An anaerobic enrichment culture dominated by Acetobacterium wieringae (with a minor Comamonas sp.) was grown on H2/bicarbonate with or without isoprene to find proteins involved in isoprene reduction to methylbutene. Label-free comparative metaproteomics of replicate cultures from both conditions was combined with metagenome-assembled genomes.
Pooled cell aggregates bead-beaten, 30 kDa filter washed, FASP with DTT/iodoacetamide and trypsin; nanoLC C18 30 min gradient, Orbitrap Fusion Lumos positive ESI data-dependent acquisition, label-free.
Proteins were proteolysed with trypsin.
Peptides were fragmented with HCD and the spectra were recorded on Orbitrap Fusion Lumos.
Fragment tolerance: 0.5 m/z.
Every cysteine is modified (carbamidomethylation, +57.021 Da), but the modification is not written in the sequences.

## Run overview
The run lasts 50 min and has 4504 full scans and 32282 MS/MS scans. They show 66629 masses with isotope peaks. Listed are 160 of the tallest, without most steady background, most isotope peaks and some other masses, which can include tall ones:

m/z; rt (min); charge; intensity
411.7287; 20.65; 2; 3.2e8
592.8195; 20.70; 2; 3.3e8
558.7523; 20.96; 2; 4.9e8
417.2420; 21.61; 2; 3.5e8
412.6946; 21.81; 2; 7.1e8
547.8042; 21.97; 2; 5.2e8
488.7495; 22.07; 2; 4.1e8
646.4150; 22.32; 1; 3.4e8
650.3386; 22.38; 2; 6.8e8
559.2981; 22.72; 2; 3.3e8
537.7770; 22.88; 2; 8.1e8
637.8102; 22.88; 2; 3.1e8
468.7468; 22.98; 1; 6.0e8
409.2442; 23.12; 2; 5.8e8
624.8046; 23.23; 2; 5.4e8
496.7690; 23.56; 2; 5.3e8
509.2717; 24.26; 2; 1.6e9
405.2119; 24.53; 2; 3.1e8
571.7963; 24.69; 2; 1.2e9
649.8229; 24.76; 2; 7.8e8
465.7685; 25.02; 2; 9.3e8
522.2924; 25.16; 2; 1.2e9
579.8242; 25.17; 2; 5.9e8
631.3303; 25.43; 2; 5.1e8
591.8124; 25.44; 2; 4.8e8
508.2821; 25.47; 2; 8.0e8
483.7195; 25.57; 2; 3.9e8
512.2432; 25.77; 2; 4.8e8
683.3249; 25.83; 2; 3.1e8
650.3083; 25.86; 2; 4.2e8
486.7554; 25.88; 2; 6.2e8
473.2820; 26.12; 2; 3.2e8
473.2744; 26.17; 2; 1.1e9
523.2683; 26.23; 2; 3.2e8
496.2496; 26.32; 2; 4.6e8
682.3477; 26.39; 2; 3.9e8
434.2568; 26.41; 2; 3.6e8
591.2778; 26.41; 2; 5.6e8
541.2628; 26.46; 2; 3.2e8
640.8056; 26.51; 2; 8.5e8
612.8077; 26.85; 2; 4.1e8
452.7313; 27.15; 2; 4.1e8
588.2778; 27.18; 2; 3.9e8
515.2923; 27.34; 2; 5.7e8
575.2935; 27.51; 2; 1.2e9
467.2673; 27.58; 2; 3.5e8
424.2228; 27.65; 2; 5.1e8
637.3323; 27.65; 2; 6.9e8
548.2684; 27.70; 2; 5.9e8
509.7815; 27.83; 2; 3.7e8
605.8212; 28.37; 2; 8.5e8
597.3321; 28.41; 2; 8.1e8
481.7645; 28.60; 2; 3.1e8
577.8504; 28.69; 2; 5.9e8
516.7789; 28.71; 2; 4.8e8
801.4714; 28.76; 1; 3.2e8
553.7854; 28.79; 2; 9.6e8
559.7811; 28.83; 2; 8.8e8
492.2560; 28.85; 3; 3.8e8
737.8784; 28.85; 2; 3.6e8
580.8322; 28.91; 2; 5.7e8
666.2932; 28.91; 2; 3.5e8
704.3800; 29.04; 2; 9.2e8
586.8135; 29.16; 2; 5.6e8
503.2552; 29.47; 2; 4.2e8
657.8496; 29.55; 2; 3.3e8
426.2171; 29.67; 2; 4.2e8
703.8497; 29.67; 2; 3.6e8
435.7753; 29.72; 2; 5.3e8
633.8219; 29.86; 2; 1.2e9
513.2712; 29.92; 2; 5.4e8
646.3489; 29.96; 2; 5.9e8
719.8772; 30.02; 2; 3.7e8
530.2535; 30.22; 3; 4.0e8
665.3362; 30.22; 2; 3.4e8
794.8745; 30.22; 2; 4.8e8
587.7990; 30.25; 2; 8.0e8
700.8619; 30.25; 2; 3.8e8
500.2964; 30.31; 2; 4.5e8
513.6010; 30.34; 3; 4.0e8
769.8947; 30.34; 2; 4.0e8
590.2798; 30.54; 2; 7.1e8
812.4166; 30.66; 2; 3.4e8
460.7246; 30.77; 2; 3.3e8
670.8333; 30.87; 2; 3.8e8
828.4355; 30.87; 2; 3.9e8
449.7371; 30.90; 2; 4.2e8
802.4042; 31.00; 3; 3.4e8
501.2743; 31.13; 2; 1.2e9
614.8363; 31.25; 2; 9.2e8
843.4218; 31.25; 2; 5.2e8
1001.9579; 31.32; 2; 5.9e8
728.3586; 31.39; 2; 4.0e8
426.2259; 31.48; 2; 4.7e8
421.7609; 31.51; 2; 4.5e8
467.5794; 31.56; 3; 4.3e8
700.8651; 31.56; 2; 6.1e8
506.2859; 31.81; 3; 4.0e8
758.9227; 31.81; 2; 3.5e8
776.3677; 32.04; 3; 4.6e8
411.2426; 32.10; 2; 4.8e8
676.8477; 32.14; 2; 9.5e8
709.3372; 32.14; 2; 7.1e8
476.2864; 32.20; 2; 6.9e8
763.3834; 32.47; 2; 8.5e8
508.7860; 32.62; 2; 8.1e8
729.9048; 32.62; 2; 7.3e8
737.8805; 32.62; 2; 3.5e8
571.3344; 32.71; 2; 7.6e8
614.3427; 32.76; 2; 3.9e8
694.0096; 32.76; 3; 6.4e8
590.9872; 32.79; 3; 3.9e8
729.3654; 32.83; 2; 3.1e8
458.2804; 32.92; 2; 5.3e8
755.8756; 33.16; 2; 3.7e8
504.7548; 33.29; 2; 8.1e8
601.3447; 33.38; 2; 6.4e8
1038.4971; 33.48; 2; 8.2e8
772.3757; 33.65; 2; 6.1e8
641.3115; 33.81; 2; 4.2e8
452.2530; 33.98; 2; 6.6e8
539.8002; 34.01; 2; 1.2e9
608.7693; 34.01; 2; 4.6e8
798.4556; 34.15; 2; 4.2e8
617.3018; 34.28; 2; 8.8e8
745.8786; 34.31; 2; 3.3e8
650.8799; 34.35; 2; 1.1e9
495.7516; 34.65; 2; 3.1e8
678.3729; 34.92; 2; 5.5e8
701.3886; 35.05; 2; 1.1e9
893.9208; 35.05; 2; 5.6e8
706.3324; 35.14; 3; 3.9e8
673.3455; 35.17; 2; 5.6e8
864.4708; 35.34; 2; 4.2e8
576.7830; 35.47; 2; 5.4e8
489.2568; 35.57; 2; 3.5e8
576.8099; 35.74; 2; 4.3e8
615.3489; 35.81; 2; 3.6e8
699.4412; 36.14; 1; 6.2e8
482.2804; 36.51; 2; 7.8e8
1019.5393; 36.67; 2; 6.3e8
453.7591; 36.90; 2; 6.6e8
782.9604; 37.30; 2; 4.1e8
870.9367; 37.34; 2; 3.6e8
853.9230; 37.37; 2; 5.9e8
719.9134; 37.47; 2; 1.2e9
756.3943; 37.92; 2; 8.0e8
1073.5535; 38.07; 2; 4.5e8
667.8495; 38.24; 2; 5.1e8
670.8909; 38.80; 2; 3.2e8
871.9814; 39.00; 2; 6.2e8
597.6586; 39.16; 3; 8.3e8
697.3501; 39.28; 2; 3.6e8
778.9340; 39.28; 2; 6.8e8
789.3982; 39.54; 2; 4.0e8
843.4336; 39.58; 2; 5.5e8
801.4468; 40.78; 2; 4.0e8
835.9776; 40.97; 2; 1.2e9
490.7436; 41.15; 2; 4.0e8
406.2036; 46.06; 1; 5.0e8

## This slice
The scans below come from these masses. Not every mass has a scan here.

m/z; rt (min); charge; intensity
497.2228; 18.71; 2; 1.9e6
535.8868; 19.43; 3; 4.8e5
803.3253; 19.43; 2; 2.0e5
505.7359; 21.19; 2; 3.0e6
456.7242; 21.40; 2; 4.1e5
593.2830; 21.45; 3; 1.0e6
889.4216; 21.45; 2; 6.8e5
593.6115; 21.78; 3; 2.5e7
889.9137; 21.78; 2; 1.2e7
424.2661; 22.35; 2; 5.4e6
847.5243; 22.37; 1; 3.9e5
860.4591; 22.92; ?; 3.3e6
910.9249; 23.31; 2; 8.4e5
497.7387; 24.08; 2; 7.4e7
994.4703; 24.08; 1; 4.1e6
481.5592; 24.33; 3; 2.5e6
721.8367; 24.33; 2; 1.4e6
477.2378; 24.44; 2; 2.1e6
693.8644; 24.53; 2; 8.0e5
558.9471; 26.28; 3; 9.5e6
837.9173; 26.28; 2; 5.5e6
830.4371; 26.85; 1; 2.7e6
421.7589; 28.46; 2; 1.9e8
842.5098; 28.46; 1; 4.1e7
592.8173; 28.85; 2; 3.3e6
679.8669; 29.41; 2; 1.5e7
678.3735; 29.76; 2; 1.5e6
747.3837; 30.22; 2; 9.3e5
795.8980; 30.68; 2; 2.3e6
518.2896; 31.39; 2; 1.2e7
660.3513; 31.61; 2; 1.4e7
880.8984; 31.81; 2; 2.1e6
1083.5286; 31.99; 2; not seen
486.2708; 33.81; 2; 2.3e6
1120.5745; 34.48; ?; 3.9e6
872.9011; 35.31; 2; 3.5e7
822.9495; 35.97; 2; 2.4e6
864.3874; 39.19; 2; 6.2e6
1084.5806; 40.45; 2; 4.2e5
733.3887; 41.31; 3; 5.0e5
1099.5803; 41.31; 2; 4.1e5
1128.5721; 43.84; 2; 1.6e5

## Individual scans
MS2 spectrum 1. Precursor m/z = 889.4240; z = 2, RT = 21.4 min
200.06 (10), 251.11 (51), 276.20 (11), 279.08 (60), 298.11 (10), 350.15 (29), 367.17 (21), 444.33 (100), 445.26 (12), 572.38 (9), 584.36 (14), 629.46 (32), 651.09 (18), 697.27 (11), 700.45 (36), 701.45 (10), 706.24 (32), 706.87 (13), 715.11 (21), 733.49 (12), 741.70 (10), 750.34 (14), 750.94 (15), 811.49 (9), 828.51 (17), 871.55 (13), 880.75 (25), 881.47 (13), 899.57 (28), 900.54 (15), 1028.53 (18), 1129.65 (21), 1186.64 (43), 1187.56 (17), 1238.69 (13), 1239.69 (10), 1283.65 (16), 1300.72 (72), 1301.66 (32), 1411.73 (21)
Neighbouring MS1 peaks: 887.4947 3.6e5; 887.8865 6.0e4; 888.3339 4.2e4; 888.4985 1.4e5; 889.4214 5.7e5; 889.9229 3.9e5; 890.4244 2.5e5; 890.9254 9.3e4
Peaks accounted for:
276.20	y2 +EK
444.33	y4 +PA
572.38	y5 +K
629.46	y6 +G
700.45	y7 +A
828.51	y8 +Q
899.57	y9 +A
1028.53	y10 +E
1129.65	y11 +T
1186.64	y12 +G
1300.72	y13 +N
651.09	y13 2+
715.11	y14 2+ +Q
279.08	b2 +DY
350.15	b3 +A
750.34	b7
811.49	y8-NH3
1283.65	y13-NH3
1411.73	y14-NH3
251.11	a2
880.75	precursor-H2O 2+
445.26	y4 iso1
701.45	y7 iso1
900.54	y9 iso1
1187.56	y12 iso1
1301.66	y13 iso1
Peptide call: DYAQNGTEAQAGKPAEK
Assignment confidence: high
Other possibilities: none close

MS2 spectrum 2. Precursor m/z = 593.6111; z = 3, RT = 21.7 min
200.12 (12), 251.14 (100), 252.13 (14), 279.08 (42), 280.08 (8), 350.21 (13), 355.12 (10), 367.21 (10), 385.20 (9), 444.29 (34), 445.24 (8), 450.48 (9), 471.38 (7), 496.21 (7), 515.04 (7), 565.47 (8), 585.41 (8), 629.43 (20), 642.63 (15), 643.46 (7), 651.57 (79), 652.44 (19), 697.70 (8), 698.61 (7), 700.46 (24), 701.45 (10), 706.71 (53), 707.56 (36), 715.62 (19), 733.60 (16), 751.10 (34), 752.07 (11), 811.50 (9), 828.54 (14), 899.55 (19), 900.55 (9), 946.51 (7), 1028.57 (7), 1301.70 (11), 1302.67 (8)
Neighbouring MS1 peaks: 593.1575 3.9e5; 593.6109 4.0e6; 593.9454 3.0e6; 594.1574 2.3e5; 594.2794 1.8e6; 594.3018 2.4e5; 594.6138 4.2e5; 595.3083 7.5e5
Against scan 1, the neutral mass is about 0.98 Da heavier. Recurring here: that scan's b3, y4, y6, y7, y8, y9, y10 and y13 2+.
Peaks accounted for:
444.29	y4
629.43	y6 +GK
700.46	y7 +A
828.54	y8 +Q
899.55	y9 +A
450.48	y9 2+
1028.57	y10 +E
515.04	y10 2+
565.47	y11 2+ +T
1301.70	y13 +N[Deamidated]G
651.57	y13 2+
715.62	y14 2+ +Q
751.10	y15 2+ +A
279.08	b2 +DY
350.21	b3 +A
811.50	y8-NH3
251.14	a2
445.24	y4 iso1
701.45	y7 iso1
900.55	y9 iso1
1302.67	y13 iso1
Peptide call: DYAQN[Deamidated]GTEAQAGKPAEK
Assignment confidence: fairly high
Other possibilities: none close

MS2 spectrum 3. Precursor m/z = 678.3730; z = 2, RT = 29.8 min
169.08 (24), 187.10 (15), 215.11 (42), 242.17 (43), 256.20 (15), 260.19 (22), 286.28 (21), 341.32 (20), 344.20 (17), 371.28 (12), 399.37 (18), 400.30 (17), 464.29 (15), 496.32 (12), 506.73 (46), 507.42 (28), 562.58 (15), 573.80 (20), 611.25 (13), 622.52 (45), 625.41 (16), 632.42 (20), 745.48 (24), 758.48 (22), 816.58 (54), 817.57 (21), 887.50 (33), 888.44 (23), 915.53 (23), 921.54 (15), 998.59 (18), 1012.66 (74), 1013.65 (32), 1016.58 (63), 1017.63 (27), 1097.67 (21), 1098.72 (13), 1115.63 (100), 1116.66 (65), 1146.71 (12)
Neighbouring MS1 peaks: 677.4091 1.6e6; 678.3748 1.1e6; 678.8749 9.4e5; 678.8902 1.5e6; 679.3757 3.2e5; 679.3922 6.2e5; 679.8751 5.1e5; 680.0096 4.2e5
Peaks accounted for:
632.42	y5
745.48	y6 +I
816.58	y7 +A
915.53	y8 +V
1012.66	y9 +P
506.73	y9 2+
215.11	b2 +VD
344.20	b3 +E
611.25	b6 +PVA
371.28	y3-NH3
562.58	y10-H2O 2+
187.10	a2
817.57	y7 iso1
1013.65	y9 iso1
Peptide call: VDEPVAIDEIKK
Assignment confidence: high
Other possibilities: none close

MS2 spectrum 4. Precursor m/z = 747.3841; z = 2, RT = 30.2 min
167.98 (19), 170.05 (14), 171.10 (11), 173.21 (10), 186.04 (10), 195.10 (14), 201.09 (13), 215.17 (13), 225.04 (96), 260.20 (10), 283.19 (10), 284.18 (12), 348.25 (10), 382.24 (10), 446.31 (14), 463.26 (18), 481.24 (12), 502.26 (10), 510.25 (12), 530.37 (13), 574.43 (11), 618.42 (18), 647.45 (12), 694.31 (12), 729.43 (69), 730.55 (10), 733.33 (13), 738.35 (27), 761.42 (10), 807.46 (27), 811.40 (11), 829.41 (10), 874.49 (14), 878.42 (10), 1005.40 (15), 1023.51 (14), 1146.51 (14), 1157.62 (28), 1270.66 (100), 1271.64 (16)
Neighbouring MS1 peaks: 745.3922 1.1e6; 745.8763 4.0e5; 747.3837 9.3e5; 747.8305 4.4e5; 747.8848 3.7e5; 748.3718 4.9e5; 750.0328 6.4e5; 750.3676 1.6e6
Peaks accounted for:
348.25	y4
463.26	y5 +N[Deamidated]
761.42	y8 +IGQ
874.49	y9 +I
186.04	b2 +KG
733.33	b7
1146.51	b11
167.98	b2-H2O
283.19	b3-H2O
284.18	b3-NH3
829.41	b8-NH3
738.35	precursor-H2O 2+
Peptide call: KGDFTAIIGQN[Deamidated]GSGK
Assignment confidence: fairly high
Other possibilities: none close

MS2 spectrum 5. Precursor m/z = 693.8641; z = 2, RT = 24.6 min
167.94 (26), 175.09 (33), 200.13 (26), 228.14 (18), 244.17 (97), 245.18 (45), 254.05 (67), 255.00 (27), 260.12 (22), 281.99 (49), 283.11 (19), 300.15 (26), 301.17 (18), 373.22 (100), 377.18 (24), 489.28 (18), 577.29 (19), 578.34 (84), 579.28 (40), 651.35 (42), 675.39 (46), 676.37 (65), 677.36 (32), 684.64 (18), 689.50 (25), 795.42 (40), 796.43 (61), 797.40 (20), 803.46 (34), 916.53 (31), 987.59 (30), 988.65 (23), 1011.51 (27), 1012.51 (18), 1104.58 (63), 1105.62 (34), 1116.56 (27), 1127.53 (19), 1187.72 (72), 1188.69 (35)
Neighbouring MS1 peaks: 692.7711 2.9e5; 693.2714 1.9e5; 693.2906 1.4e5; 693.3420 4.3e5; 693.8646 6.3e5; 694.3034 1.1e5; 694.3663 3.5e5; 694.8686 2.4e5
Peaks accounted for:
260.12	y2 +IK
489.28	y5 +GGD
689.50	y7 +AE
803.46	y8 +N
916.53	y9 +L
987.59	y10 +A
1116.56	y11 +E
1187.72	y12 +A
200.13	b2 +AK
1127.53	b12
988.65	y10 iso1
1188.69	y12 iso1
Peptide call: AKAEALNAEGGDIK
Assignment confidence: high
Other possibilities: none close

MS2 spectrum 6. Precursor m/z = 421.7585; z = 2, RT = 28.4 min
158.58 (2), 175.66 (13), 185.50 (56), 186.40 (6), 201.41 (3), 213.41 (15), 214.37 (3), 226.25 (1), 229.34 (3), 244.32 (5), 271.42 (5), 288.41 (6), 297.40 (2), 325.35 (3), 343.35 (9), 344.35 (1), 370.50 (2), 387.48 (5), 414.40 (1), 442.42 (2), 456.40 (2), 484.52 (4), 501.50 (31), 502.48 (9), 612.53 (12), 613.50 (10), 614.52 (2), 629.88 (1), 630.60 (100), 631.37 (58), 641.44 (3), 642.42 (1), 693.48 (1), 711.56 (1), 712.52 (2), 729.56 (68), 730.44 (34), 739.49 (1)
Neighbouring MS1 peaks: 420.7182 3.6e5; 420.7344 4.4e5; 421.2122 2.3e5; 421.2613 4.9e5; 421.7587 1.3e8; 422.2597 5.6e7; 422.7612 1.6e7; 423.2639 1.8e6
Peaks accounted for:
288.41	y2 +LR
387.48	y3 +V
501.50	y4 +N
630.60	y5 +E
729.56	y6 +V
213.41	b2 +IV
456.40	b4 +EN
271.42	y2-NH3
370.50	y3-NH3
484.52	y4-NH3
612.53	y5-H2O
325.35	b3-NH3
185.50	a2 or y3-H2O 2+
502.48	y4 iso1
730.44	y6 iso1
Peptide call: IVENVLR
Assignment confidence: high
Other possibilities: none close

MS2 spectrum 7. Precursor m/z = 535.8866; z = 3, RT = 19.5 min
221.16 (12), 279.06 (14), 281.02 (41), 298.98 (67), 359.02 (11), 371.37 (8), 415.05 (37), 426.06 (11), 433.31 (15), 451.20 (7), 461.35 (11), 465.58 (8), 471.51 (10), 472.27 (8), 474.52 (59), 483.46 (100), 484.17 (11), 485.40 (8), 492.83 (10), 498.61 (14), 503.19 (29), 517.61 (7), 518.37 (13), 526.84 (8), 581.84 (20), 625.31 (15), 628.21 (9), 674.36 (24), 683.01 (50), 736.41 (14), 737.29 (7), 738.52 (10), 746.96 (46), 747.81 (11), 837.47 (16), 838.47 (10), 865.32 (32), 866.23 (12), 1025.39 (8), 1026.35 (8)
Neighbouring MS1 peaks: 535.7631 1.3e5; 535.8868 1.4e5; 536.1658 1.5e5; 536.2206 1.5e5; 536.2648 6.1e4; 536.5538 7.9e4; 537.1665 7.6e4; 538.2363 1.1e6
Peaks accounted for:
865.32	y7
433.31	y7 2+
1025.39	y8 +C
581.84	y9 2+ +H
625.31	y10 2+ +S
683.01	y11 2+ +D
746.96	y12 2+ +K
371.37	b6 2+
484.17	b8 2+ +PE
866.23	y7 iso1
Peptide call: IKDSHCPECGCDK
Assignment confidence: high
Other possibilities: none close

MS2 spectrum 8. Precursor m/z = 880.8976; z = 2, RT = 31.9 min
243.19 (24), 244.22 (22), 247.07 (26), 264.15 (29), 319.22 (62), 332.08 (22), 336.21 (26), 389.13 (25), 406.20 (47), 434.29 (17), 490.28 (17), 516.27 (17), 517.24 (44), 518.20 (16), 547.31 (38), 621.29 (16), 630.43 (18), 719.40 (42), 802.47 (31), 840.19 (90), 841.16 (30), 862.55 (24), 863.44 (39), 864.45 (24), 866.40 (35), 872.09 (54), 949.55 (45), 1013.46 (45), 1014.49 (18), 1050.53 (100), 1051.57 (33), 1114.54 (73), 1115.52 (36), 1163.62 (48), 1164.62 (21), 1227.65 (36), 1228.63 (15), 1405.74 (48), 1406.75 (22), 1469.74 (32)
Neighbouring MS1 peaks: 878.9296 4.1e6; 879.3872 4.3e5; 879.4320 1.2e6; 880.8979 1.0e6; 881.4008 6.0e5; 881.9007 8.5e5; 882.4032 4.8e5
Peaks accounted for:
319.22	y3 +SGR
434.29	y4 +D
547.31	y5 +I
719.40	y7 +GD
866.40	y8 +M[Oxidation]
1013.46	y9 +F
1114.54	y10 +T
1227.65	y11 +I
1469.74	y14 +GGQ
406.20	b4
332.08	b3-NH3
389.13	b4-NH3
516.27	b5-H2O
517.24	b5-NH3
630.43	b6-NH3
264.15	a2
872.09	precursor-H2O 2+
518.20	b5-NH3 iso1
1014.49	y9 iso1
1115.52	y10 iso1
1228.63	y11 iso1
Peptide call: QYGGQITFM[Oxidation]GDIDSGR
Assignment confidence: high
Other possibilities: none close

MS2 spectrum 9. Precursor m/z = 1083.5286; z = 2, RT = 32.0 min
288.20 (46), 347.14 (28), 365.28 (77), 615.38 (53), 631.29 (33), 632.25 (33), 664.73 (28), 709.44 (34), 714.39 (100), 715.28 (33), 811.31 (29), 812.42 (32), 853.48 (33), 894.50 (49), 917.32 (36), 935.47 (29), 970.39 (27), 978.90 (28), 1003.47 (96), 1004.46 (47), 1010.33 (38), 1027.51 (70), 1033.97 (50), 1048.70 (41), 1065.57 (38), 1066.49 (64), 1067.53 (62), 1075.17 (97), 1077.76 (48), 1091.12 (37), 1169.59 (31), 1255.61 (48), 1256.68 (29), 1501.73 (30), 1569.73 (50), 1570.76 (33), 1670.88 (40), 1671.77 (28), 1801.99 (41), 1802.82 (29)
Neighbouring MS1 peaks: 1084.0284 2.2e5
Peaks accounted for:
288.20	y2 +IR
615.38	y5 +PDD
714.39	y6 +V
1027.51	y9 +PTD
1255.61	y11 +VE
1569.73	y15
1670.88	y16 +T
1801.99	y17 +M
970.39	y18 2+ +H
365.28	b3 +NIH
812.42	b8
811.31	y7-H2O
347.14	b3-H2O
894.50	b9-NH3
715.28	y6 iso1
1256.68	y11 iso1
1570.76	y15 iso1
1671.77	y16 iso1
1802.82	y17 iso1
Peptide call: NIHMTGGTVVEPTDVPDDIR
Assignment confidence: high
Other possibilities: none close

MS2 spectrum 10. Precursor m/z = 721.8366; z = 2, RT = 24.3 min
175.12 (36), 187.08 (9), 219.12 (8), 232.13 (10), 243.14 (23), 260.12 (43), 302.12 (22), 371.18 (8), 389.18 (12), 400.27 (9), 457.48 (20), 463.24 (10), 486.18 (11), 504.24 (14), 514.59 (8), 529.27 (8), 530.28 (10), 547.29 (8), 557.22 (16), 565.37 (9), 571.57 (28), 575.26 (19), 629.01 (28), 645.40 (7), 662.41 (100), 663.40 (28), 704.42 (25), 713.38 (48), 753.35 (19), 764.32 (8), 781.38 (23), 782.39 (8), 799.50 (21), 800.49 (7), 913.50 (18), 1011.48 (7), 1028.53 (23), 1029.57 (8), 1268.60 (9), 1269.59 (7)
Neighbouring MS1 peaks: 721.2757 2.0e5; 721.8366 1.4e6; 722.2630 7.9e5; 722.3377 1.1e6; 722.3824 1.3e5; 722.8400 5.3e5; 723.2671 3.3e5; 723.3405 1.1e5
Peaks accounted for:
175.12	y1 +R
565.37	y4 +FKD
662.41	y5 +P
799.50	y6 +H
913.50	y7 +N
457.48	y7 2+
1028.53	y8 +D
571.57	y9 2+ +L
629.01	y10 2+ +D
187.08	b2 +GE
302.12	b3 +D
530.28	b5 +LD
781.38	b7 +NH
1268.60	b11
547.29	y4-H2O
645.40	y5-NH3
1011.48	y8-NH3
764.32	b7-NH3
753.35	a7
400.27	y3-H2O or y6 2+
663.40	y5 iso1
800.49	y6 iso1
1029.57	y8 iso1
1269.59	b11 iso1
Peptide call: GEDLDNHPFKDR
Assignment confidence: high
Other possibilities: none close

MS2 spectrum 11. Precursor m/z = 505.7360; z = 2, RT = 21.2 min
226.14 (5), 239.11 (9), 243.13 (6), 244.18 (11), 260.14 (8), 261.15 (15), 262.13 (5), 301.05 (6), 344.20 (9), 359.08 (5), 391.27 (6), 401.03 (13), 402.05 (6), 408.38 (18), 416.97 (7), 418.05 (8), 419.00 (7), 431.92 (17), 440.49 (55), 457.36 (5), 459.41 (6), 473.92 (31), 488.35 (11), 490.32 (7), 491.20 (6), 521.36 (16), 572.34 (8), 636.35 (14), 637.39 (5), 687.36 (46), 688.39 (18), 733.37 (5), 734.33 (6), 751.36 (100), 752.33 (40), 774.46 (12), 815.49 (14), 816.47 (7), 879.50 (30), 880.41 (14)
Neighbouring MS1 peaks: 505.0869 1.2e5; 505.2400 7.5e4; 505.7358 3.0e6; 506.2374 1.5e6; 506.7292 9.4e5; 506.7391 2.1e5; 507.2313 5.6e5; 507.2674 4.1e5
Peaks accounted for:
261.15	y2 +NK
408.38	y3 +M[Oxidation]
521.36	y4 +L
636.35	y5 +D
751.36	y6 +D
879.50	y7 +K
440.49	y7 2+
260.14	b2 +MK
490.32	b4 +DD
244.18	y2-NH3
391.27	y3-NH3
734.33	y6-NH3
243.13	b2-NH3
637.39	y5 iso1
752.33	y6 iso1
880.41	y7 iso1
Peptide call: MKDDLM[Oxidation]NK
Assignment confidence: high
Other possibilities: none close

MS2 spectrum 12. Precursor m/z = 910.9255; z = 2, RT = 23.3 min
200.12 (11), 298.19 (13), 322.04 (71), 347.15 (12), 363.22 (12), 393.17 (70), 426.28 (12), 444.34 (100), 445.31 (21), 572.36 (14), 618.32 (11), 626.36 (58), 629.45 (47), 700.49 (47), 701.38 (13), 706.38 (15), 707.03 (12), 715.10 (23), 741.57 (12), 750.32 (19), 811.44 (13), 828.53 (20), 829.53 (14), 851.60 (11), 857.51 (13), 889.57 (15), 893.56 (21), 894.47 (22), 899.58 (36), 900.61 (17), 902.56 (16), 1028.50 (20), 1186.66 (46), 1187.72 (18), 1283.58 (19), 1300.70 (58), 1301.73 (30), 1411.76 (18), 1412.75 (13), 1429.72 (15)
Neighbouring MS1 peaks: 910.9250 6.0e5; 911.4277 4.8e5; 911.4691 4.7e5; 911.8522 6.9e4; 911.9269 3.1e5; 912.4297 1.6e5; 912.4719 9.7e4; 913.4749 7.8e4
Against scan 1, the neutral mass is about 43.00 Da heavier. Shared peaks include scan 1's y6, y7, y8, y9, y10, y12, y13 and y14 2+. Shifted by that mass: that scan's b2 to 322.04, b3 to 393.17.
Peaks accounted for:
347.15	y3 +AEK
444.34	y4 +P
572.36	y5 +K
629.45	y6 +G
700.49	y7 +A
828.53	y8 +Q
899.58	y9 +A
1028.50	y10 +E
1186.66	y12 +GT
1300.70	y13 +N
715.10	y14 2+ +Q
750.32	y15 2+ +A
322.04	b2 +[Carbamyl]-DY
393.17	b3 +A
426.28	y4-H2O
811.44	y8-NH3
1283.58	y13-NH3
1411.76	y14-NH3
741.57	y15-H2O 2+
618.32	b5-NH3
445.31	y4 iso1
701.38	y7 iso1
900.61	y9 iso1
1187.72	y12 iso1
1301.73	y13 iso1
1412.75	y14-NH3 iso1
Peptide call: [Carbamyl]-DYAQNGTEAQAGKPAEK
Assignment confidence: medium
Other possibilities: none close

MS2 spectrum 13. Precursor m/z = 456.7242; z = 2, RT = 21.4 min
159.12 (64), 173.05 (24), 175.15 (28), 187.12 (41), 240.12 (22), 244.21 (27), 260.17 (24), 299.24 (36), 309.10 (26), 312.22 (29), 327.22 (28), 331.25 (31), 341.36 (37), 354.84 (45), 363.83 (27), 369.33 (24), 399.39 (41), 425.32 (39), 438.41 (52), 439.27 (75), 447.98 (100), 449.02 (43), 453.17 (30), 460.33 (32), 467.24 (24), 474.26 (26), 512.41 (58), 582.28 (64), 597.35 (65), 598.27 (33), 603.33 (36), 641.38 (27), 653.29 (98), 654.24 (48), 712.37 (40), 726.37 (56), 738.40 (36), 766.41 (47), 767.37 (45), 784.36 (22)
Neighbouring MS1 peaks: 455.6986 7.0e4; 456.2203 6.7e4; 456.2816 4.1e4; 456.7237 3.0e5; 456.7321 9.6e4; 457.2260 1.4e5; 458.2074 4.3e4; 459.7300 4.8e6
Peaks accounted for:
260.17	y2 +LK
331.25	y3 +A
460.33	y4 +E
597.35	y5 +H
299.24	y5 2+
726.37	y6 +E
363.83	y6 2+
399.39	y7 2+ +A
187.12	b2 +DA
453.17	b4 +EH
582.28	b5 +E
653.29	b6 +A
327.22	b6 2+
766.41	b7 +L
159.12	a2
447.98	precursor-H2O 2+
598.27	y5 iso1
654.24	b6 iso1
Peptide call: DAEHEALK
Assignment confidence: high
Other possibilities: none close

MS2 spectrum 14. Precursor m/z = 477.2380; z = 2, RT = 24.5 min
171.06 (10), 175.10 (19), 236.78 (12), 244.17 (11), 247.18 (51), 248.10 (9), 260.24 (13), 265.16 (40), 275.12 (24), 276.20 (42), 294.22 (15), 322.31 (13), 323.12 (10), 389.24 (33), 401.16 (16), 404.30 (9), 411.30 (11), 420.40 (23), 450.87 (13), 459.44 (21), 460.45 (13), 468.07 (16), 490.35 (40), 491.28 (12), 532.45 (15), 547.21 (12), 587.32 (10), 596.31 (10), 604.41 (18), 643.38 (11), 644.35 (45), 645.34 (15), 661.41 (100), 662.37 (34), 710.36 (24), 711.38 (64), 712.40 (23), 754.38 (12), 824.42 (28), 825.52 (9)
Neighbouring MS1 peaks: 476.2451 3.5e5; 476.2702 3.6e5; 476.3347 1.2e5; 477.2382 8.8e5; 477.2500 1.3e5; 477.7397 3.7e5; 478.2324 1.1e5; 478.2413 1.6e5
Peaks accounted for:
175.10	y1 +R
276.20	y2 +T
389.24	y3 +L
490.35	y4 +T
604.41	y5 +N
661.41	y6 +G
824.42	y7 +Y
587.32	y5-NH3
643.38	y6-H2O
644.35	y6-NH3
275.12	b2-H2O
547.21	b5-H2O
265.16	a2
322.31	a3 or y6-H2O 2+
491.28	y4 iso1
645.34	y6-NH3 iso1
662.37	y6 iso1
825.52	y7 iso1
Peptide call: EYGNTLTR
Assignment confidence: high
Other possibilities: none close

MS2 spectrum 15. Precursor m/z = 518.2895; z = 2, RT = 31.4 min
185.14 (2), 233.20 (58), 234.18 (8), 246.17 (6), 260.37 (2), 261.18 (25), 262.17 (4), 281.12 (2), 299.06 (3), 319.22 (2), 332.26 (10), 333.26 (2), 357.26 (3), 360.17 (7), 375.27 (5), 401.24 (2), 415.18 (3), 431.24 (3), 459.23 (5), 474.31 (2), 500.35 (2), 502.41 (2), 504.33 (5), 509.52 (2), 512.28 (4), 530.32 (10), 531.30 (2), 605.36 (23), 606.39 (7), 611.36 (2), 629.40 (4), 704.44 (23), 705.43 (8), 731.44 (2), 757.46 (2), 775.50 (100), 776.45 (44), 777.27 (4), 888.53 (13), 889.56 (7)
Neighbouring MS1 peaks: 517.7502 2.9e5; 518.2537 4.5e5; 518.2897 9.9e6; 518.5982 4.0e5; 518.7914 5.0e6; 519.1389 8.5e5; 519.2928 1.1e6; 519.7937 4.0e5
Peaks accounted for:
246.17	y2 +VK
375.27	y3 +E
605.36	y5 +TE
704.44	y6 +V
775.50	y7 +A
888.53	y8 +L
261.18	b2 +FL
332.26	b3 +A
431.24	b4 +V
889.56	b8
357.26	y3-H2O
757.46	y7-H2O
233.20	a2
509.52	precursor-H2O 2+
606.39	y5 iso1
705.43	y6 iso1
776.45	y7 iso1
Peptide call: FLAVTEEVK
Assignment confidence: high
Other possibilities: none close

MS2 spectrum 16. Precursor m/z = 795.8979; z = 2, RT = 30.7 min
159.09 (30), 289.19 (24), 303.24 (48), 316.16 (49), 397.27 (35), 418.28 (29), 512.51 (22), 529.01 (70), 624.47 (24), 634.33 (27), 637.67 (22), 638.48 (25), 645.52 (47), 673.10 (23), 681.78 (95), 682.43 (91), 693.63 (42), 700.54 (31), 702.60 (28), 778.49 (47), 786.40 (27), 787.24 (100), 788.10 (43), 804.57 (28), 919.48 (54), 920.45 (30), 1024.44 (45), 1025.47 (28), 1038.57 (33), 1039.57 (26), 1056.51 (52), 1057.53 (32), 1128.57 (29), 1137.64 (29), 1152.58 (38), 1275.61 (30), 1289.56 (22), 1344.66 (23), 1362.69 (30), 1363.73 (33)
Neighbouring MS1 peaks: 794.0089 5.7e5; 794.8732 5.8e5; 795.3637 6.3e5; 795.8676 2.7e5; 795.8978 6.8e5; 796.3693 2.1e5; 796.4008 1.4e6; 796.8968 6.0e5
Peaks accounted for:
397.27	y3 +SYK
786.40	y6 +YLI
1038.57	y8 +DH
1137.64	y9 +V
1362.69	y11 +PQ
681.78	y11 2+
624.47	y10-H2O 2+
1344.66	y11-H2O
673.10	y11-H2O 2+
787.24	precursor-H2O 2+
1039.57	y8 iso1
Peptide call: NNPQVDHYLISYK
Assignment confidence: low
Other possibilities: none close

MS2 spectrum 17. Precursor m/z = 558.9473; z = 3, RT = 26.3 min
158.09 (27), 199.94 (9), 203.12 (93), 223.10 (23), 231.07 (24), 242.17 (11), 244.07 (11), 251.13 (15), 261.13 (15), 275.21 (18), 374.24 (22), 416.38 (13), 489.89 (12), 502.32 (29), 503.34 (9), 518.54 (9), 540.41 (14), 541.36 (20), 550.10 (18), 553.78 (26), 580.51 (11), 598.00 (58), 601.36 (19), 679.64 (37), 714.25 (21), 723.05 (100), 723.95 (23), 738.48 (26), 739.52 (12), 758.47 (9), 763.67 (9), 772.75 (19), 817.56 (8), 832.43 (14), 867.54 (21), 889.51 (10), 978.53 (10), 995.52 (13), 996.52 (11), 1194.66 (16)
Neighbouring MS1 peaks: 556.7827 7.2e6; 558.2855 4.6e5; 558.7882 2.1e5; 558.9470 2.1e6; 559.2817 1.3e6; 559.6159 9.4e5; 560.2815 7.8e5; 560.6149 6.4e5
Peaks accounted for:
275.21	y3 +GAK
374.24	y4 +V
223.10	y5 2+ +A
502.32	y6 +G
601.36	y7 +V
738.48	y8 +H
867.54	y9 +E
995.52	y10 +Q
1194.66	y12 +AQ
598.00	y12 2+
679.64	y13 2+ +Y
723.05	y14 2+ +S
772.75	y15 2+ +V
231.07	b2 +MV
978.53	y10-NH3
203.12	a2
503.34	y6 iso1
739.52	y8 iso1
996.52	y10 iso1
Peptide call: MVSYAQQEHVGAVGAK
Assignment confidence: high
Other possibilities: none close

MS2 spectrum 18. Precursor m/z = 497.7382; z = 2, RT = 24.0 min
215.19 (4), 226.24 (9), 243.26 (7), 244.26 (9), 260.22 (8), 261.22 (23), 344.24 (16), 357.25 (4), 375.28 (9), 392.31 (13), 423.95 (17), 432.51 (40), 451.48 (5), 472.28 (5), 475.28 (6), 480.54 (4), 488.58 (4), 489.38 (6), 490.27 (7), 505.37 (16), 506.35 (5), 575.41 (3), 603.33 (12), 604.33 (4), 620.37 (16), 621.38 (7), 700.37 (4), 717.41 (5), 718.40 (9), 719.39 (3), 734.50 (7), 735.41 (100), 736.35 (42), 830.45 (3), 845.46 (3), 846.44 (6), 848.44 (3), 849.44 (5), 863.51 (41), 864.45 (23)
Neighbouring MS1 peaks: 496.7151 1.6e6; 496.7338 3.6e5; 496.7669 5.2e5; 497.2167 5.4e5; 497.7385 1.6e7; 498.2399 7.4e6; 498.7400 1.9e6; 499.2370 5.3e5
Against scan 11, the neutral mass is about 16.00 Da lighter. Shared peaks include that scan's b2, b4 and y2. Moved by the same mass: scan 11's y3 to 392.31, y4 to 505.37, y5 to 620.37, y6 to 735.41, y7 to 863.51.
Peaks accounted for:
261.22	y2 +NK
392.31	y3 +M
505.37	y4 +L
620.37	y5 +D
735.41	y6 +D
863.51	y7 +K
432.51	y7 2+
260.22	b2 +MK
375.28	b3 +D
490.27	b4 +D
603.33	b5 +L
734.50	b6 +M
848.44	b7 +N
718.40	y6-NH3
845.46	y7-H2O
846.44	y7-NH3
357.25	b3-H2O
472.28	b4-H2O
830.45	b7-H2O
575.41	a5
506.35	y4 iso1
604.33	b5 iso1
621.38	y5 iso1
719.39	y6-NH3 iso1
736.35	y6 iso1
864.45	y7 iso1
Peptide call: MKDDLMNK
Assignment confidence: high
Other possibilities: none close

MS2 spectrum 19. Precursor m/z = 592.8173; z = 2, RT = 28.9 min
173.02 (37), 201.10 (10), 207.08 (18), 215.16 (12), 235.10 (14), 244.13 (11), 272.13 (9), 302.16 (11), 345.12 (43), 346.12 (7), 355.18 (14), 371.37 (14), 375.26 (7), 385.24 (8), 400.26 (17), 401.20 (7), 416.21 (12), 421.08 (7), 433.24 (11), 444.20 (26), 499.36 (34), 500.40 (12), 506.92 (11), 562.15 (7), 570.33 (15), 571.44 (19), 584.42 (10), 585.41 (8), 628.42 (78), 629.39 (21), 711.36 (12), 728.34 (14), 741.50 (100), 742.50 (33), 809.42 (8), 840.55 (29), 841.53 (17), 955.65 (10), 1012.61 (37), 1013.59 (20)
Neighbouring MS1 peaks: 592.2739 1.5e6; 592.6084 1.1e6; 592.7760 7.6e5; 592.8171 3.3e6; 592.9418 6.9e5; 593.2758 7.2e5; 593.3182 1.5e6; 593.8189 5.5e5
Peaks accounted for:
244.13	y2 +PK
400.26	y3 +R
499.36	y4 +V
628.42	y5 +E
741.50	y6 +I
371.37	y6 2+
840.55	y7 +V
421.08	y7 2+
955.65	y8 +D
1012.61	y9 +G
506.92	y9 2+
173.02	b1 +[Carbamyl]-E
345.12	b3 +GD
444.20	b4 +V
416.21	a4
500.40	y4 iso1
629.39	y5 iso1
742.50	y6 iso1
841.53	y7 iso1
1013.59	y9 iso1
Peptide call: [Carbamyl]-EGDVIEVRPK
Assignment confidence: fairly high
Other possibilities: none close

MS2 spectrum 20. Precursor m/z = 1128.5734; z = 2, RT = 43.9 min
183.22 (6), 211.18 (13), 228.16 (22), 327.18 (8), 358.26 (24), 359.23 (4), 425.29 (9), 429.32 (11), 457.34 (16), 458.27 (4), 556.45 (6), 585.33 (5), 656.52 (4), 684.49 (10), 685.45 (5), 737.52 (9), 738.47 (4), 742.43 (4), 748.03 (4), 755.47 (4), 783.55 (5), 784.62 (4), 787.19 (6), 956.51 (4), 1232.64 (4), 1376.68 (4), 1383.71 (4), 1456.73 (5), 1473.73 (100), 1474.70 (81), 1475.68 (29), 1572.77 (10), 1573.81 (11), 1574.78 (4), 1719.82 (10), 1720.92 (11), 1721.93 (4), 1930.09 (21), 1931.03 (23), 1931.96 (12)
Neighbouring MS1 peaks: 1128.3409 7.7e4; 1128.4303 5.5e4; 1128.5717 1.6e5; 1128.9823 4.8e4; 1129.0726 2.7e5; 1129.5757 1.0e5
Peaks accounted for:
425.29	y3 +YSR
742.43	y6 +AMD
956.51	y8 +LT
1232.64	y10 +FE
1376.68	y12 +GS
1473.73	y13 +P
737.52	y13 2+
1572.77	y14 +V
787.19	y14 2+
1719.82	y15 +F
1930.09	y17 +PI
228.16	b2 +VQ
327.18	b3 +V
684.49	b6 +PIF
783.55	b7 +V
1456.73	y13-NH3
211.18	b2-NH3
656.52	a6
755.47	a7
685.45	b6 iso1
1474.70	y13 iso1
1573.81	y14 iso1
1720.92	y15 iso1
1931.03	y17 iso1
Peptide call: VQVPIFVPGSFELTAMDYSR
Assignment confidence: high
Other possibilities: none close

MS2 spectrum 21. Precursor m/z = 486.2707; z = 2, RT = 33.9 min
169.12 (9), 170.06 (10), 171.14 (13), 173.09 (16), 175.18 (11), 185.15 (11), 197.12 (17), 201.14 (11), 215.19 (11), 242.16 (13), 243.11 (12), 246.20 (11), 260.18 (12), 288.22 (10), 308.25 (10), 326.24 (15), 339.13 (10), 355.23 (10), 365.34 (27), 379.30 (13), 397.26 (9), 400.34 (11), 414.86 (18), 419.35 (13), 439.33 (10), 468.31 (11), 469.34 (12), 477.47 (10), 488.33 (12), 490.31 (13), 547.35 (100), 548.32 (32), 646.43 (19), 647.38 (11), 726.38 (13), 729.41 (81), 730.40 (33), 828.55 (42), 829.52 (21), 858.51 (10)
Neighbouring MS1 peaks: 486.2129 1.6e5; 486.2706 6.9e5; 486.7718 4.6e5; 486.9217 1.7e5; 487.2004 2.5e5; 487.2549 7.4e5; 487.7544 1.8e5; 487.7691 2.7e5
Peaks accounted for: -
Peptide call: unknown

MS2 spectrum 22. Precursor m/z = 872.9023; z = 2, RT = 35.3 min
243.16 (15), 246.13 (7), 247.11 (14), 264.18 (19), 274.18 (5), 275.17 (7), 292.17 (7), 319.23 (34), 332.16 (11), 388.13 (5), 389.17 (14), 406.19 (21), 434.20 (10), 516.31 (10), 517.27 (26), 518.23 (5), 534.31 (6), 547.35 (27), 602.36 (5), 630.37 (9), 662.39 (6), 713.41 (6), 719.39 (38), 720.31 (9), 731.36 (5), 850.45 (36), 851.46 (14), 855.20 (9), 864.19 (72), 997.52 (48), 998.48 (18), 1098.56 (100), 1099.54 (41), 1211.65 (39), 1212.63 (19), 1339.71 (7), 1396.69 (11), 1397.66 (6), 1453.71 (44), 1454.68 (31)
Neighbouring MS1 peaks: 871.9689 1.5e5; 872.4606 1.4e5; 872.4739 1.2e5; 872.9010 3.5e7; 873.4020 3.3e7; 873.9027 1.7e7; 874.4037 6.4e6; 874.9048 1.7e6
Relative to scan 8, the neutral mass is about 15.99 Da lighter. The peaks in common include scan 8's b4, y3, y4, y5 and y7. Shifted by that mass: that scan's y8 to 850.45, y9 to 997.52, y10 to 1098.56, y11 to 1211.65, y14 to 1453.71.
Peaks accounted for:
319.23	y3 +SGR
434.20	y4 +D
547.35	y5 +I
662.39	y6 +D
719.39	y7 +G
850.45	y8 +M
997.52	y9 +F
1098.56	y10 +T
1211.65	y11 +I
1339.71	y12 +Q
1396.69	y13 +G
1453.71	y14 +G
292.17	b2 +QY
406.19	b4 +GG
534.31	b5 +Q
274.18	b2-H2O
275.17	b2-NH3
332.16	b3-NH3
388.13	b4-H2O
389.17	b4-NH3
516.31	b5-H2O
517.27	b5-NH3
630.37	b6-NH3
731.36	b7-NH3
264.18	a2
864.19	precursor-H2O 2+
518.23	b5-NH3 iso1
720.31	y7 iso1
851.46	y8 iso1
998.48	y9 iso1
1099.54	y10 iso1
1212.63	y11 iso1
1397.66	y13 iso1
1454.68	y14 iso1
Peptide call: QYGGQITFMGDIDSGR
Assignment confidence: high
Other possibilities: none close

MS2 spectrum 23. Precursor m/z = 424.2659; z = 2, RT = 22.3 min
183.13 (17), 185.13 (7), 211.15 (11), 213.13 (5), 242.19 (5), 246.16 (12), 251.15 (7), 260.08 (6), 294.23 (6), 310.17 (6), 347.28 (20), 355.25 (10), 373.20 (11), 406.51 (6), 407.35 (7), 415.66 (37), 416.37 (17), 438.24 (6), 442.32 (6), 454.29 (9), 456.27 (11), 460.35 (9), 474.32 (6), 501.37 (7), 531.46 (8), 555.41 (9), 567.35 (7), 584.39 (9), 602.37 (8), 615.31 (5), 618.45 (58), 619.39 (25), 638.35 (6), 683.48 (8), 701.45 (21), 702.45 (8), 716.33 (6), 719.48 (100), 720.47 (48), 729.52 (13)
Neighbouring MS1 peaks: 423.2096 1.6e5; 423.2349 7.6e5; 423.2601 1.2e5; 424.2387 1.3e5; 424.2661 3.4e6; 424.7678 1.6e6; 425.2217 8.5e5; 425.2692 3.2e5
Peaks accounted for:
246.16	y2 +VK
347.28	y3 +T
460.35	y4 +L
531.46	y5 +A
618.45	y6 +S
719.48	y7 +T
501.37	b5
602.37	b6 +T
701.45	b7 +V
442.32	y4-H2O
213.13	b2-NH3
584.39	b6-H2O
683.48	b7-H2O
415.66	precursor-H2O 2+
619.39	y6 iso1
720.47	y7 iso1
Peptide call: KTSALTVK
Assignment confidence: high
Other possibilities: none close

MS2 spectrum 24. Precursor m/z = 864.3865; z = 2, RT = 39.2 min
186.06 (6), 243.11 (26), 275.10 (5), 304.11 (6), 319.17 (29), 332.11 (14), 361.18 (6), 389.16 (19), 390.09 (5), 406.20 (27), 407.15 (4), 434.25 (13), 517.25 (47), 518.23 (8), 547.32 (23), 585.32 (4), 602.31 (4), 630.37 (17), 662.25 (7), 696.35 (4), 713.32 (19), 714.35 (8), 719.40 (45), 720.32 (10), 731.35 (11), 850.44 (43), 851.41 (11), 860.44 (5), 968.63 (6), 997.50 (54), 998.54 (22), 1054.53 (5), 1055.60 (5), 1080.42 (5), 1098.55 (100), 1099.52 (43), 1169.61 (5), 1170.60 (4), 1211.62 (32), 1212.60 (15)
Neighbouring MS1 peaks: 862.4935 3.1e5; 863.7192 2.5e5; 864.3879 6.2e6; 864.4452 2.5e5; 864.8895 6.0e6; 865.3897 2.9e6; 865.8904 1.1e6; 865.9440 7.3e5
Relative to scan 22, this peptide measures about 17.03 Da lighter. Shared peaks include that scan's y4, y5, y6, y7, y8, y9, y10 and y11. Moved by the same mass: that scan's b2 to 275.10, b4 to 389.16, b5 to 517.25.
Peaks accounted for:
319.17	y3 +SGR
434.25	y4 +D
547.32	y5 +I
662.25	y6 +D
719.40	y7 +G
850.44	y8 +M
997.50	y9 +F
1098.55	y10 +T
1211.62	y11 +I
275.10	b2 +[Gln->pyro-Glu]-QY
332.11	b3 +G
389.16	b4 +G
517.25	b5 +Q
630.37	b6 +I
731.35	b7 +T
1080.42	y10-H2O
713.32	b7-H2O
860.44	b8-H2O
304.11	a3
361.18	a4
602.31	a6
390.09	b4 iso1
518.23	b5 iso1
720.32	y7 iso1
851.41	y8 iso1
998.54	y9 iso1
1099.52	y10 iso1
1212.60	y11 iso1
Peptide call: [Gln->pyro-Glu]-QYGGQITFMGDIDSGR
Assignment confidence: high
Other possibilities: none close

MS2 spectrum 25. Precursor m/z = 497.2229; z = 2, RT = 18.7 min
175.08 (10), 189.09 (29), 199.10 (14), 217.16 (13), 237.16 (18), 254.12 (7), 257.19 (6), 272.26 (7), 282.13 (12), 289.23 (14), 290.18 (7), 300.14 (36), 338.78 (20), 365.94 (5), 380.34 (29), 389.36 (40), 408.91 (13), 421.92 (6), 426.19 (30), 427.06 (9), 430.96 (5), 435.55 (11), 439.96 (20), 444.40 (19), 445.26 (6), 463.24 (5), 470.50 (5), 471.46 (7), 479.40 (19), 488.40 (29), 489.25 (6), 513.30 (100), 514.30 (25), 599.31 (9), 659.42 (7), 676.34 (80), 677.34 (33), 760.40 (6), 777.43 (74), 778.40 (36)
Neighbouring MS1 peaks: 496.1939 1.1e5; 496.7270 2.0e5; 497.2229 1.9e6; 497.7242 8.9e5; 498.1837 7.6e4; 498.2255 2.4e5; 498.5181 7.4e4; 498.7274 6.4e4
Peaks accounted for:
175.08	y1 +R
289.23	y2 +N
426.19	y3 +H
513.30	y4 +S
257.19	y4 2+
676.34	y5 +Y
338.78	y5 2+
777.43	y6 +T
389.36	y6 2+
439.96	y7 2+ +T
217.16	b2 +DT
272.26	y2-NH3
659.42	y5-NH3
760.40	y6-NH3
380.34	y6-H2O 2+
199.10	b2-H2O
300.14	b3-H2O
463.24	b4-H2O
189.09	a2
488.40	precursor-H2O 2+
427.06	y3 iso1
514.30	y4 iso1
677.34	y5 iso1
778.40	y6 iso1
Peptide call: DTTYSHNR
Assignment confidence: high
Other possibilities: none close

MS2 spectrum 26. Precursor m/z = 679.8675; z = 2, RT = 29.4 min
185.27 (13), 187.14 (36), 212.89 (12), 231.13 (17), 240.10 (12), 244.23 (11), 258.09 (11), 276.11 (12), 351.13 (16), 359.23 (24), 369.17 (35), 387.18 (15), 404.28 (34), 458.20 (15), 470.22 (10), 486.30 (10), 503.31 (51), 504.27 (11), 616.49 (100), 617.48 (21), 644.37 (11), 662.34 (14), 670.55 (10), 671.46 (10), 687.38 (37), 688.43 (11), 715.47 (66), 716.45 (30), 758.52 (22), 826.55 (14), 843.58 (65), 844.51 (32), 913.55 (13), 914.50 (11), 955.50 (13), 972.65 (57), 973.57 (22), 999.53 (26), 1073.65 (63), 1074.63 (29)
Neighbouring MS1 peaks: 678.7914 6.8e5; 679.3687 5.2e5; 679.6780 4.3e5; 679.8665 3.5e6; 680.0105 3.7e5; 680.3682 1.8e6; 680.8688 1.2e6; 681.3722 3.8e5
Peaks accounted for:
276.11	y2 +TR
404.28	y3 +Q
503.31	y4 +V
616.49	y5 +I
715.47	y6 +V
843.58	y7 +Q
972.65	y8 +E
1073.65	y9 +T
187.14	b2 +EG
387.18	b4 +VT
644.37	b6 +EQ
955.50	b9 +VIV
486.30	y4-NH3
826.55	y7-NH3
369.17	b4-H2O
359.23	a4
258.09	a3 or y2-H2O
504.27	y4 iso1
617.48	y5 iso1
716.45	y6 iso1
844.51	y7 iso1
973.57	y8 iso1
1074.63	y9 iso1
Peptide call: EGVTEQVIVQTR
Assignment confidence: high
Other possibilities: none close

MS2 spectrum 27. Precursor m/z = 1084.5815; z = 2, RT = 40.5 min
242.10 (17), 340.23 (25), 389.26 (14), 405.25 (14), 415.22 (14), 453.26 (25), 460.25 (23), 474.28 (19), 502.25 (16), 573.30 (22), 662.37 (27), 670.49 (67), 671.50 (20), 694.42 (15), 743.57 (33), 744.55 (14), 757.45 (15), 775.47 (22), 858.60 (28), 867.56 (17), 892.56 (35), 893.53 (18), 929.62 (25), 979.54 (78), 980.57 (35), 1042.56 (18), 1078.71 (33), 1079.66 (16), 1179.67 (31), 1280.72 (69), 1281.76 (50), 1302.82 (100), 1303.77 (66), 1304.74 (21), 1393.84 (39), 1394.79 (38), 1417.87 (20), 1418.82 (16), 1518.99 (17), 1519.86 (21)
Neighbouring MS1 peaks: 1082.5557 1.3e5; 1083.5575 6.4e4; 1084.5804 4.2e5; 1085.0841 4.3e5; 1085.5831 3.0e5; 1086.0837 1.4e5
Peaks accounted for:
389.26	y3 +ELK
460.25	y4 +A
694.42	y6 +YA
892.56	y8 +PT
979.54	y9 +S
1078.71	y10 +V
1179.67	y11 +T
1280.72	y12 +T
1393.84	y13 +I
242.10	b3 +GAL
405.25	b4 +Y
662.37	b7 +AAD
775.47	b8 +L
757.45	b8-H2O
893.53	y8 iso1
980.57	y9 iso1
1079.66	y10 iso1
1281.76	y12 iso1
1394.79	y13 iso1
Peptide call: GALYAADLITTVSPTYAAELK
Assignment confidence: high
Other possibilities: none close

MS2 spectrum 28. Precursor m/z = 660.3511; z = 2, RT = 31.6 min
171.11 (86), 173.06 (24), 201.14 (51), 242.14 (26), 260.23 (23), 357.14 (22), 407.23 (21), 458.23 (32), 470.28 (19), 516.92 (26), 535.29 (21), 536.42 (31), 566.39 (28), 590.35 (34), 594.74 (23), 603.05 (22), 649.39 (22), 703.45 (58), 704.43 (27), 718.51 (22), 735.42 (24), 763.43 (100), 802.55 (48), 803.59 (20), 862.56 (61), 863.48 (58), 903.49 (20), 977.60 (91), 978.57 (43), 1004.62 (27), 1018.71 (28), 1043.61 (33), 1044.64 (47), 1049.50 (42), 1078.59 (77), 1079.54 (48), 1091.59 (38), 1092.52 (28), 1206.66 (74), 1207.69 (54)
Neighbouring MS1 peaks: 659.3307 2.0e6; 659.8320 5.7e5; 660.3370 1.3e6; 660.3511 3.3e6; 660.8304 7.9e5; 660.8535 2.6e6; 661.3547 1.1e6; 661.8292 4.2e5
Peaks accounted for:
260.23	y2 +LK
407.23	y3 +F
535.29	y4 +Q
649.39	y5 +N
763.43	y6 +N
862.56	y7 +V
977.60	y8 +D
1078.59	y9 +T
1206.66	y11 +GA
171.11	b2 +LG
242.14	b3 +A
458.23	b5 +TD
566.39	y10-H2O 2+
978.57	y8 iso1
1079.54	y9 iso1
1207.69	y11 iso1
Peptide call: LGATDVNNQFLK
Assignment confidence: high
Other possibilities: none close

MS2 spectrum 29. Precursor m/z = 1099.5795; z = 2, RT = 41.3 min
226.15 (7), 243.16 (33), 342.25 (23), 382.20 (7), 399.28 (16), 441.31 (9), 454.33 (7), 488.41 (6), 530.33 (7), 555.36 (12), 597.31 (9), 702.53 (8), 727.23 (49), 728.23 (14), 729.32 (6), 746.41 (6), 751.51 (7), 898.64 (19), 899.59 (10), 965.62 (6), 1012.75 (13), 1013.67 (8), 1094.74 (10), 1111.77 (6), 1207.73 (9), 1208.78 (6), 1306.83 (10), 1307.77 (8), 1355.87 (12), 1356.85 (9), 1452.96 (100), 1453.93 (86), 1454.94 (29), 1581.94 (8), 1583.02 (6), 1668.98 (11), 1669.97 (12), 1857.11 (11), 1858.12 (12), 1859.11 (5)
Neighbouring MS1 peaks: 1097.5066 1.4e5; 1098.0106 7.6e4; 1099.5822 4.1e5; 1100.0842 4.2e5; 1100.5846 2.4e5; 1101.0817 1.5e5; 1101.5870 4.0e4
Peaks accounted for:
488.41	y4
702.53	y6 +TI
898.64	y8 +PV
1012.75	y9 +N
1111.77	y10 +V
1355.87	y12 +PF
1452.96	y13 +P
727.23	y13 2+
1581.94	y14 +E
1668.98	y15 +S
1857.11	y17 +GM
243.16	b2 +NQ
342.25	b3 +V
399.28	b4 +G
530.33	b5 +M
746.41	b7 +SE
1094.74	y10-NH3
226.15	b2-NH3
382.20	b4-NH3
899.59	y8 iso1
1013.67	y9 iso1
1356.85	y12 iso1
1453.93	y13 iso1
1583.02	y14 iso1
1669.97	y15 iso1
1858.12	y17 iso1
Peptide call: NQVGMSEPPFVNPVTIELVK
Assignment confidence: high
Other possibilities: none close

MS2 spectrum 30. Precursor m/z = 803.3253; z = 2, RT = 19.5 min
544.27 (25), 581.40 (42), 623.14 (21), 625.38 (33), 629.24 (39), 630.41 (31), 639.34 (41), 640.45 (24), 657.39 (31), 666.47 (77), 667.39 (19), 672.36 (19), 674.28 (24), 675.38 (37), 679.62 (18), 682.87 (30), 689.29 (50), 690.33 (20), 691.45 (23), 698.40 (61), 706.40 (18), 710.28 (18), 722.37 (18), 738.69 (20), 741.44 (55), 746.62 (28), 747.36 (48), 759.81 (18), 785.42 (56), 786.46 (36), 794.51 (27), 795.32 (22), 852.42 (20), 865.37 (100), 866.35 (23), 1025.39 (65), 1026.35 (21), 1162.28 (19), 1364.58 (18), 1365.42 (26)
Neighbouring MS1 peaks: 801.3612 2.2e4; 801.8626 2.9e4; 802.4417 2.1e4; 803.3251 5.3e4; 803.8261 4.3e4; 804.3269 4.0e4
The same neutral mass as scan 7, at another charge and at about the same time. The peaks in common include scan 7's y7, y8, y10 2+ and y11 2+.
Peaks accounted for:
639.34	y5
865.37	y7 +PE
1025.39	y8 +C
625.38	y10 2+ +SH
1364.58	y11 +D
682.87	y11 2+
581.40	b5
741.44	b6 +C
794.51	precursor-H2O 2+
866.35	y7 iso1
1026.35	y8 iso1
Peptide call: IKDSHCPECGCDK
Assignment confidence: high
Other possibilities: none close

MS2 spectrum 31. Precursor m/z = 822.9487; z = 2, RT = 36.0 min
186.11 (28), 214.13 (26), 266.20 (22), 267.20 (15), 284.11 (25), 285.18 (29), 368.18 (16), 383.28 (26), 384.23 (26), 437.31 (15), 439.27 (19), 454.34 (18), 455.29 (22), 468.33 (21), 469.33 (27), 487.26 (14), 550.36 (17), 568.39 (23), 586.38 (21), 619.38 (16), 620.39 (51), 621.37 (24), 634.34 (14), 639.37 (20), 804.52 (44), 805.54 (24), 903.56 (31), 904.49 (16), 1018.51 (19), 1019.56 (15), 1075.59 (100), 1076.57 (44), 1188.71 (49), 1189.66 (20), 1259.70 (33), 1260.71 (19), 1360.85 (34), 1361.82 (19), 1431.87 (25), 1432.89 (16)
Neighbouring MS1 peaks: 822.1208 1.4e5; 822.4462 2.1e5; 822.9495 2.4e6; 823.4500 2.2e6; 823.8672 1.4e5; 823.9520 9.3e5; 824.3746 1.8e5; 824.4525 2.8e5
Peaks accounted for:
634.34	y6
804.52	y8 +GL
903.56	y9 +V
1018.51	y10 +D
1075.59	y11 +G
1188.71	y12 +L
1259.70	y13 +A
1360.85	y14 +T
1431.87	y15 +A
214.13	b2 +NV
285.18	b3 +A
368.18	b4-H2O
439.27	b5-H2O
186.11	a2
805.54	y8 iso1
904.49	y9 iso1
1019.56	y10 iso1
1076.57	y11 iso1
1189.66	y12 iso1
1260.71	y13 iso1
1361.82	y14 iso1
1432.89	y15 iso1
Peptide call: NVATALGDVGLSGTITR
Assignment confidence: high
Other possibilities: none close

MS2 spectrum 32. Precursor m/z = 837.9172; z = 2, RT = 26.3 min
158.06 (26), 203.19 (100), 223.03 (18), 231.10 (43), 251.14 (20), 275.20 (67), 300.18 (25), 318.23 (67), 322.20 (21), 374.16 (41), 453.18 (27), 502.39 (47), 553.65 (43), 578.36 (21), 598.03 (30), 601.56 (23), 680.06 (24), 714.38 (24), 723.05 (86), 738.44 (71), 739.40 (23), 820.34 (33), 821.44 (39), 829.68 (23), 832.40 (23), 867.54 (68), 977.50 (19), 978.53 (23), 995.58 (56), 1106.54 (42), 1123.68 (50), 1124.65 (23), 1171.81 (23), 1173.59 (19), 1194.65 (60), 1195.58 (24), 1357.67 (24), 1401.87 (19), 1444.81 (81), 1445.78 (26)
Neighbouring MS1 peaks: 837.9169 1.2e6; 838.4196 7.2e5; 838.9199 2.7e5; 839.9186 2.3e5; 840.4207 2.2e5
The same neutral mass as scan 17, at another charge and at about the same time. Recurring here: scan 17's y6, y7, y8, y9, y10, y12, y12 2+ and y14 2+.
Peaks accounted for:
275.20	y3 +GAK
374.16	y4 +V
502.39	y6 +GA
601.56	y7 +V
738.44	y8 +H
867.54	y9 +E
995.58	y10 +Q
1123.68	y11 +Q
1194.65	y12 +A
598.03	y12 2+
1357.67	y13 +Y
1444.81	y14 +S
723.05	y14 2+
231.10	b2 +MV
318.23	b3 +S
1173.59	b10
977.50	y10-H2O
978.53	y10-NH3
300.18	b3-H2O
203.19	a2
453.18	a4
739.40	y8 iso1
1124.65	y11 iso1
1195.58	y12 iso1
1445.78	y14 iso1
Peptide call: MVSYAQQEHVGAVGAK
Assignment confidence: high
Other possibilities: none close

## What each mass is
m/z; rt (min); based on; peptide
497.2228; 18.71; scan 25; DTTYSHNR
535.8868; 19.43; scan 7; IKDSHCPECGCDK
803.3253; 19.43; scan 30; IKDSHCPECGCDK
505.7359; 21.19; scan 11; MKDDLM[Oxidation]NK
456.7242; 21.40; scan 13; DAEHEALK
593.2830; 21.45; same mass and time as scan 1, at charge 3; DYAQNGTEAQAGKPAEK
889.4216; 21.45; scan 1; DYAQNGTEAQAGKPAEK
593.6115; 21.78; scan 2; DYAQN[Deamidated]GTEAQAGKPAEK
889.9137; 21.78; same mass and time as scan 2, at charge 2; DYAQN[Deamidated]GTEAQAGKPAEK
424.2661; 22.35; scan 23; KTSALTVK
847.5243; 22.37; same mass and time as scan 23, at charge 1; KTSALTVK
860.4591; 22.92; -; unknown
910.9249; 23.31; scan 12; [Carbamyl]-DYAQNGTEAQAGKPAEK (uncertain)
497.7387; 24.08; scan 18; MKDDLMNK
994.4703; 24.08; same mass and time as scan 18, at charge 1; MKDDLMNK
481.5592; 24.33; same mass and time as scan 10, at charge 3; GEDLDNHPFKDR
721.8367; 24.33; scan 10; GEDLDNHPFKDR
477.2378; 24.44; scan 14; EYGNTLTR
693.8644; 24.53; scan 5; AKAEALNAEGGDIK
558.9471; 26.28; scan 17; MVSYAQQEHVGAVGAK
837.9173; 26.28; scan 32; MVSYAQQEHVGAVGAK
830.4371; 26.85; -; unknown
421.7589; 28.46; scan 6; IVENVLR
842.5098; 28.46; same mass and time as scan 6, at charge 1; IVENVLR
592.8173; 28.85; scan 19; [Carbamyl]-EGDVIEVRPK
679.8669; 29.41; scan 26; EGVTEQVIVQTR
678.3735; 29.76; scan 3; VDEPVAIDEIKK
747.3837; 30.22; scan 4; KGDFTAIIGQN[Deamidated]GSGK
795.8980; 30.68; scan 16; NNPQVDHYLISYK (uncertain)
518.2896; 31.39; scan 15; FLAVTEEVK
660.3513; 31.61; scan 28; LGATDVNNQFLK
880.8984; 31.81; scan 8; QYGGQITFM[Oxidation]GDIDSGR
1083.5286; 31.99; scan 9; NIHMTGGTVVEPTDVPDDIR
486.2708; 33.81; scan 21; unknown
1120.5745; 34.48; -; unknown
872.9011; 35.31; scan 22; QYGGQITFMGDIDSGR
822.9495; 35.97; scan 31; NVATALGDVGLSGTITR
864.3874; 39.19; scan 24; [Gln->pyro-Glu]-QYGGQITFMGDIDSGR
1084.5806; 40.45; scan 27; GALYAADLITTVSPTYAAELK
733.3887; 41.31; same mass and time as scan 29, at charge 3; NQVGMSEPPFVNPVTIELVK
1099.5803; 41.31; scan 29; NQVGMSEPPFVNPVTIELVK
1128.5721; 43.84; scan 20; VQVPIFVPGSFELTAMDYSR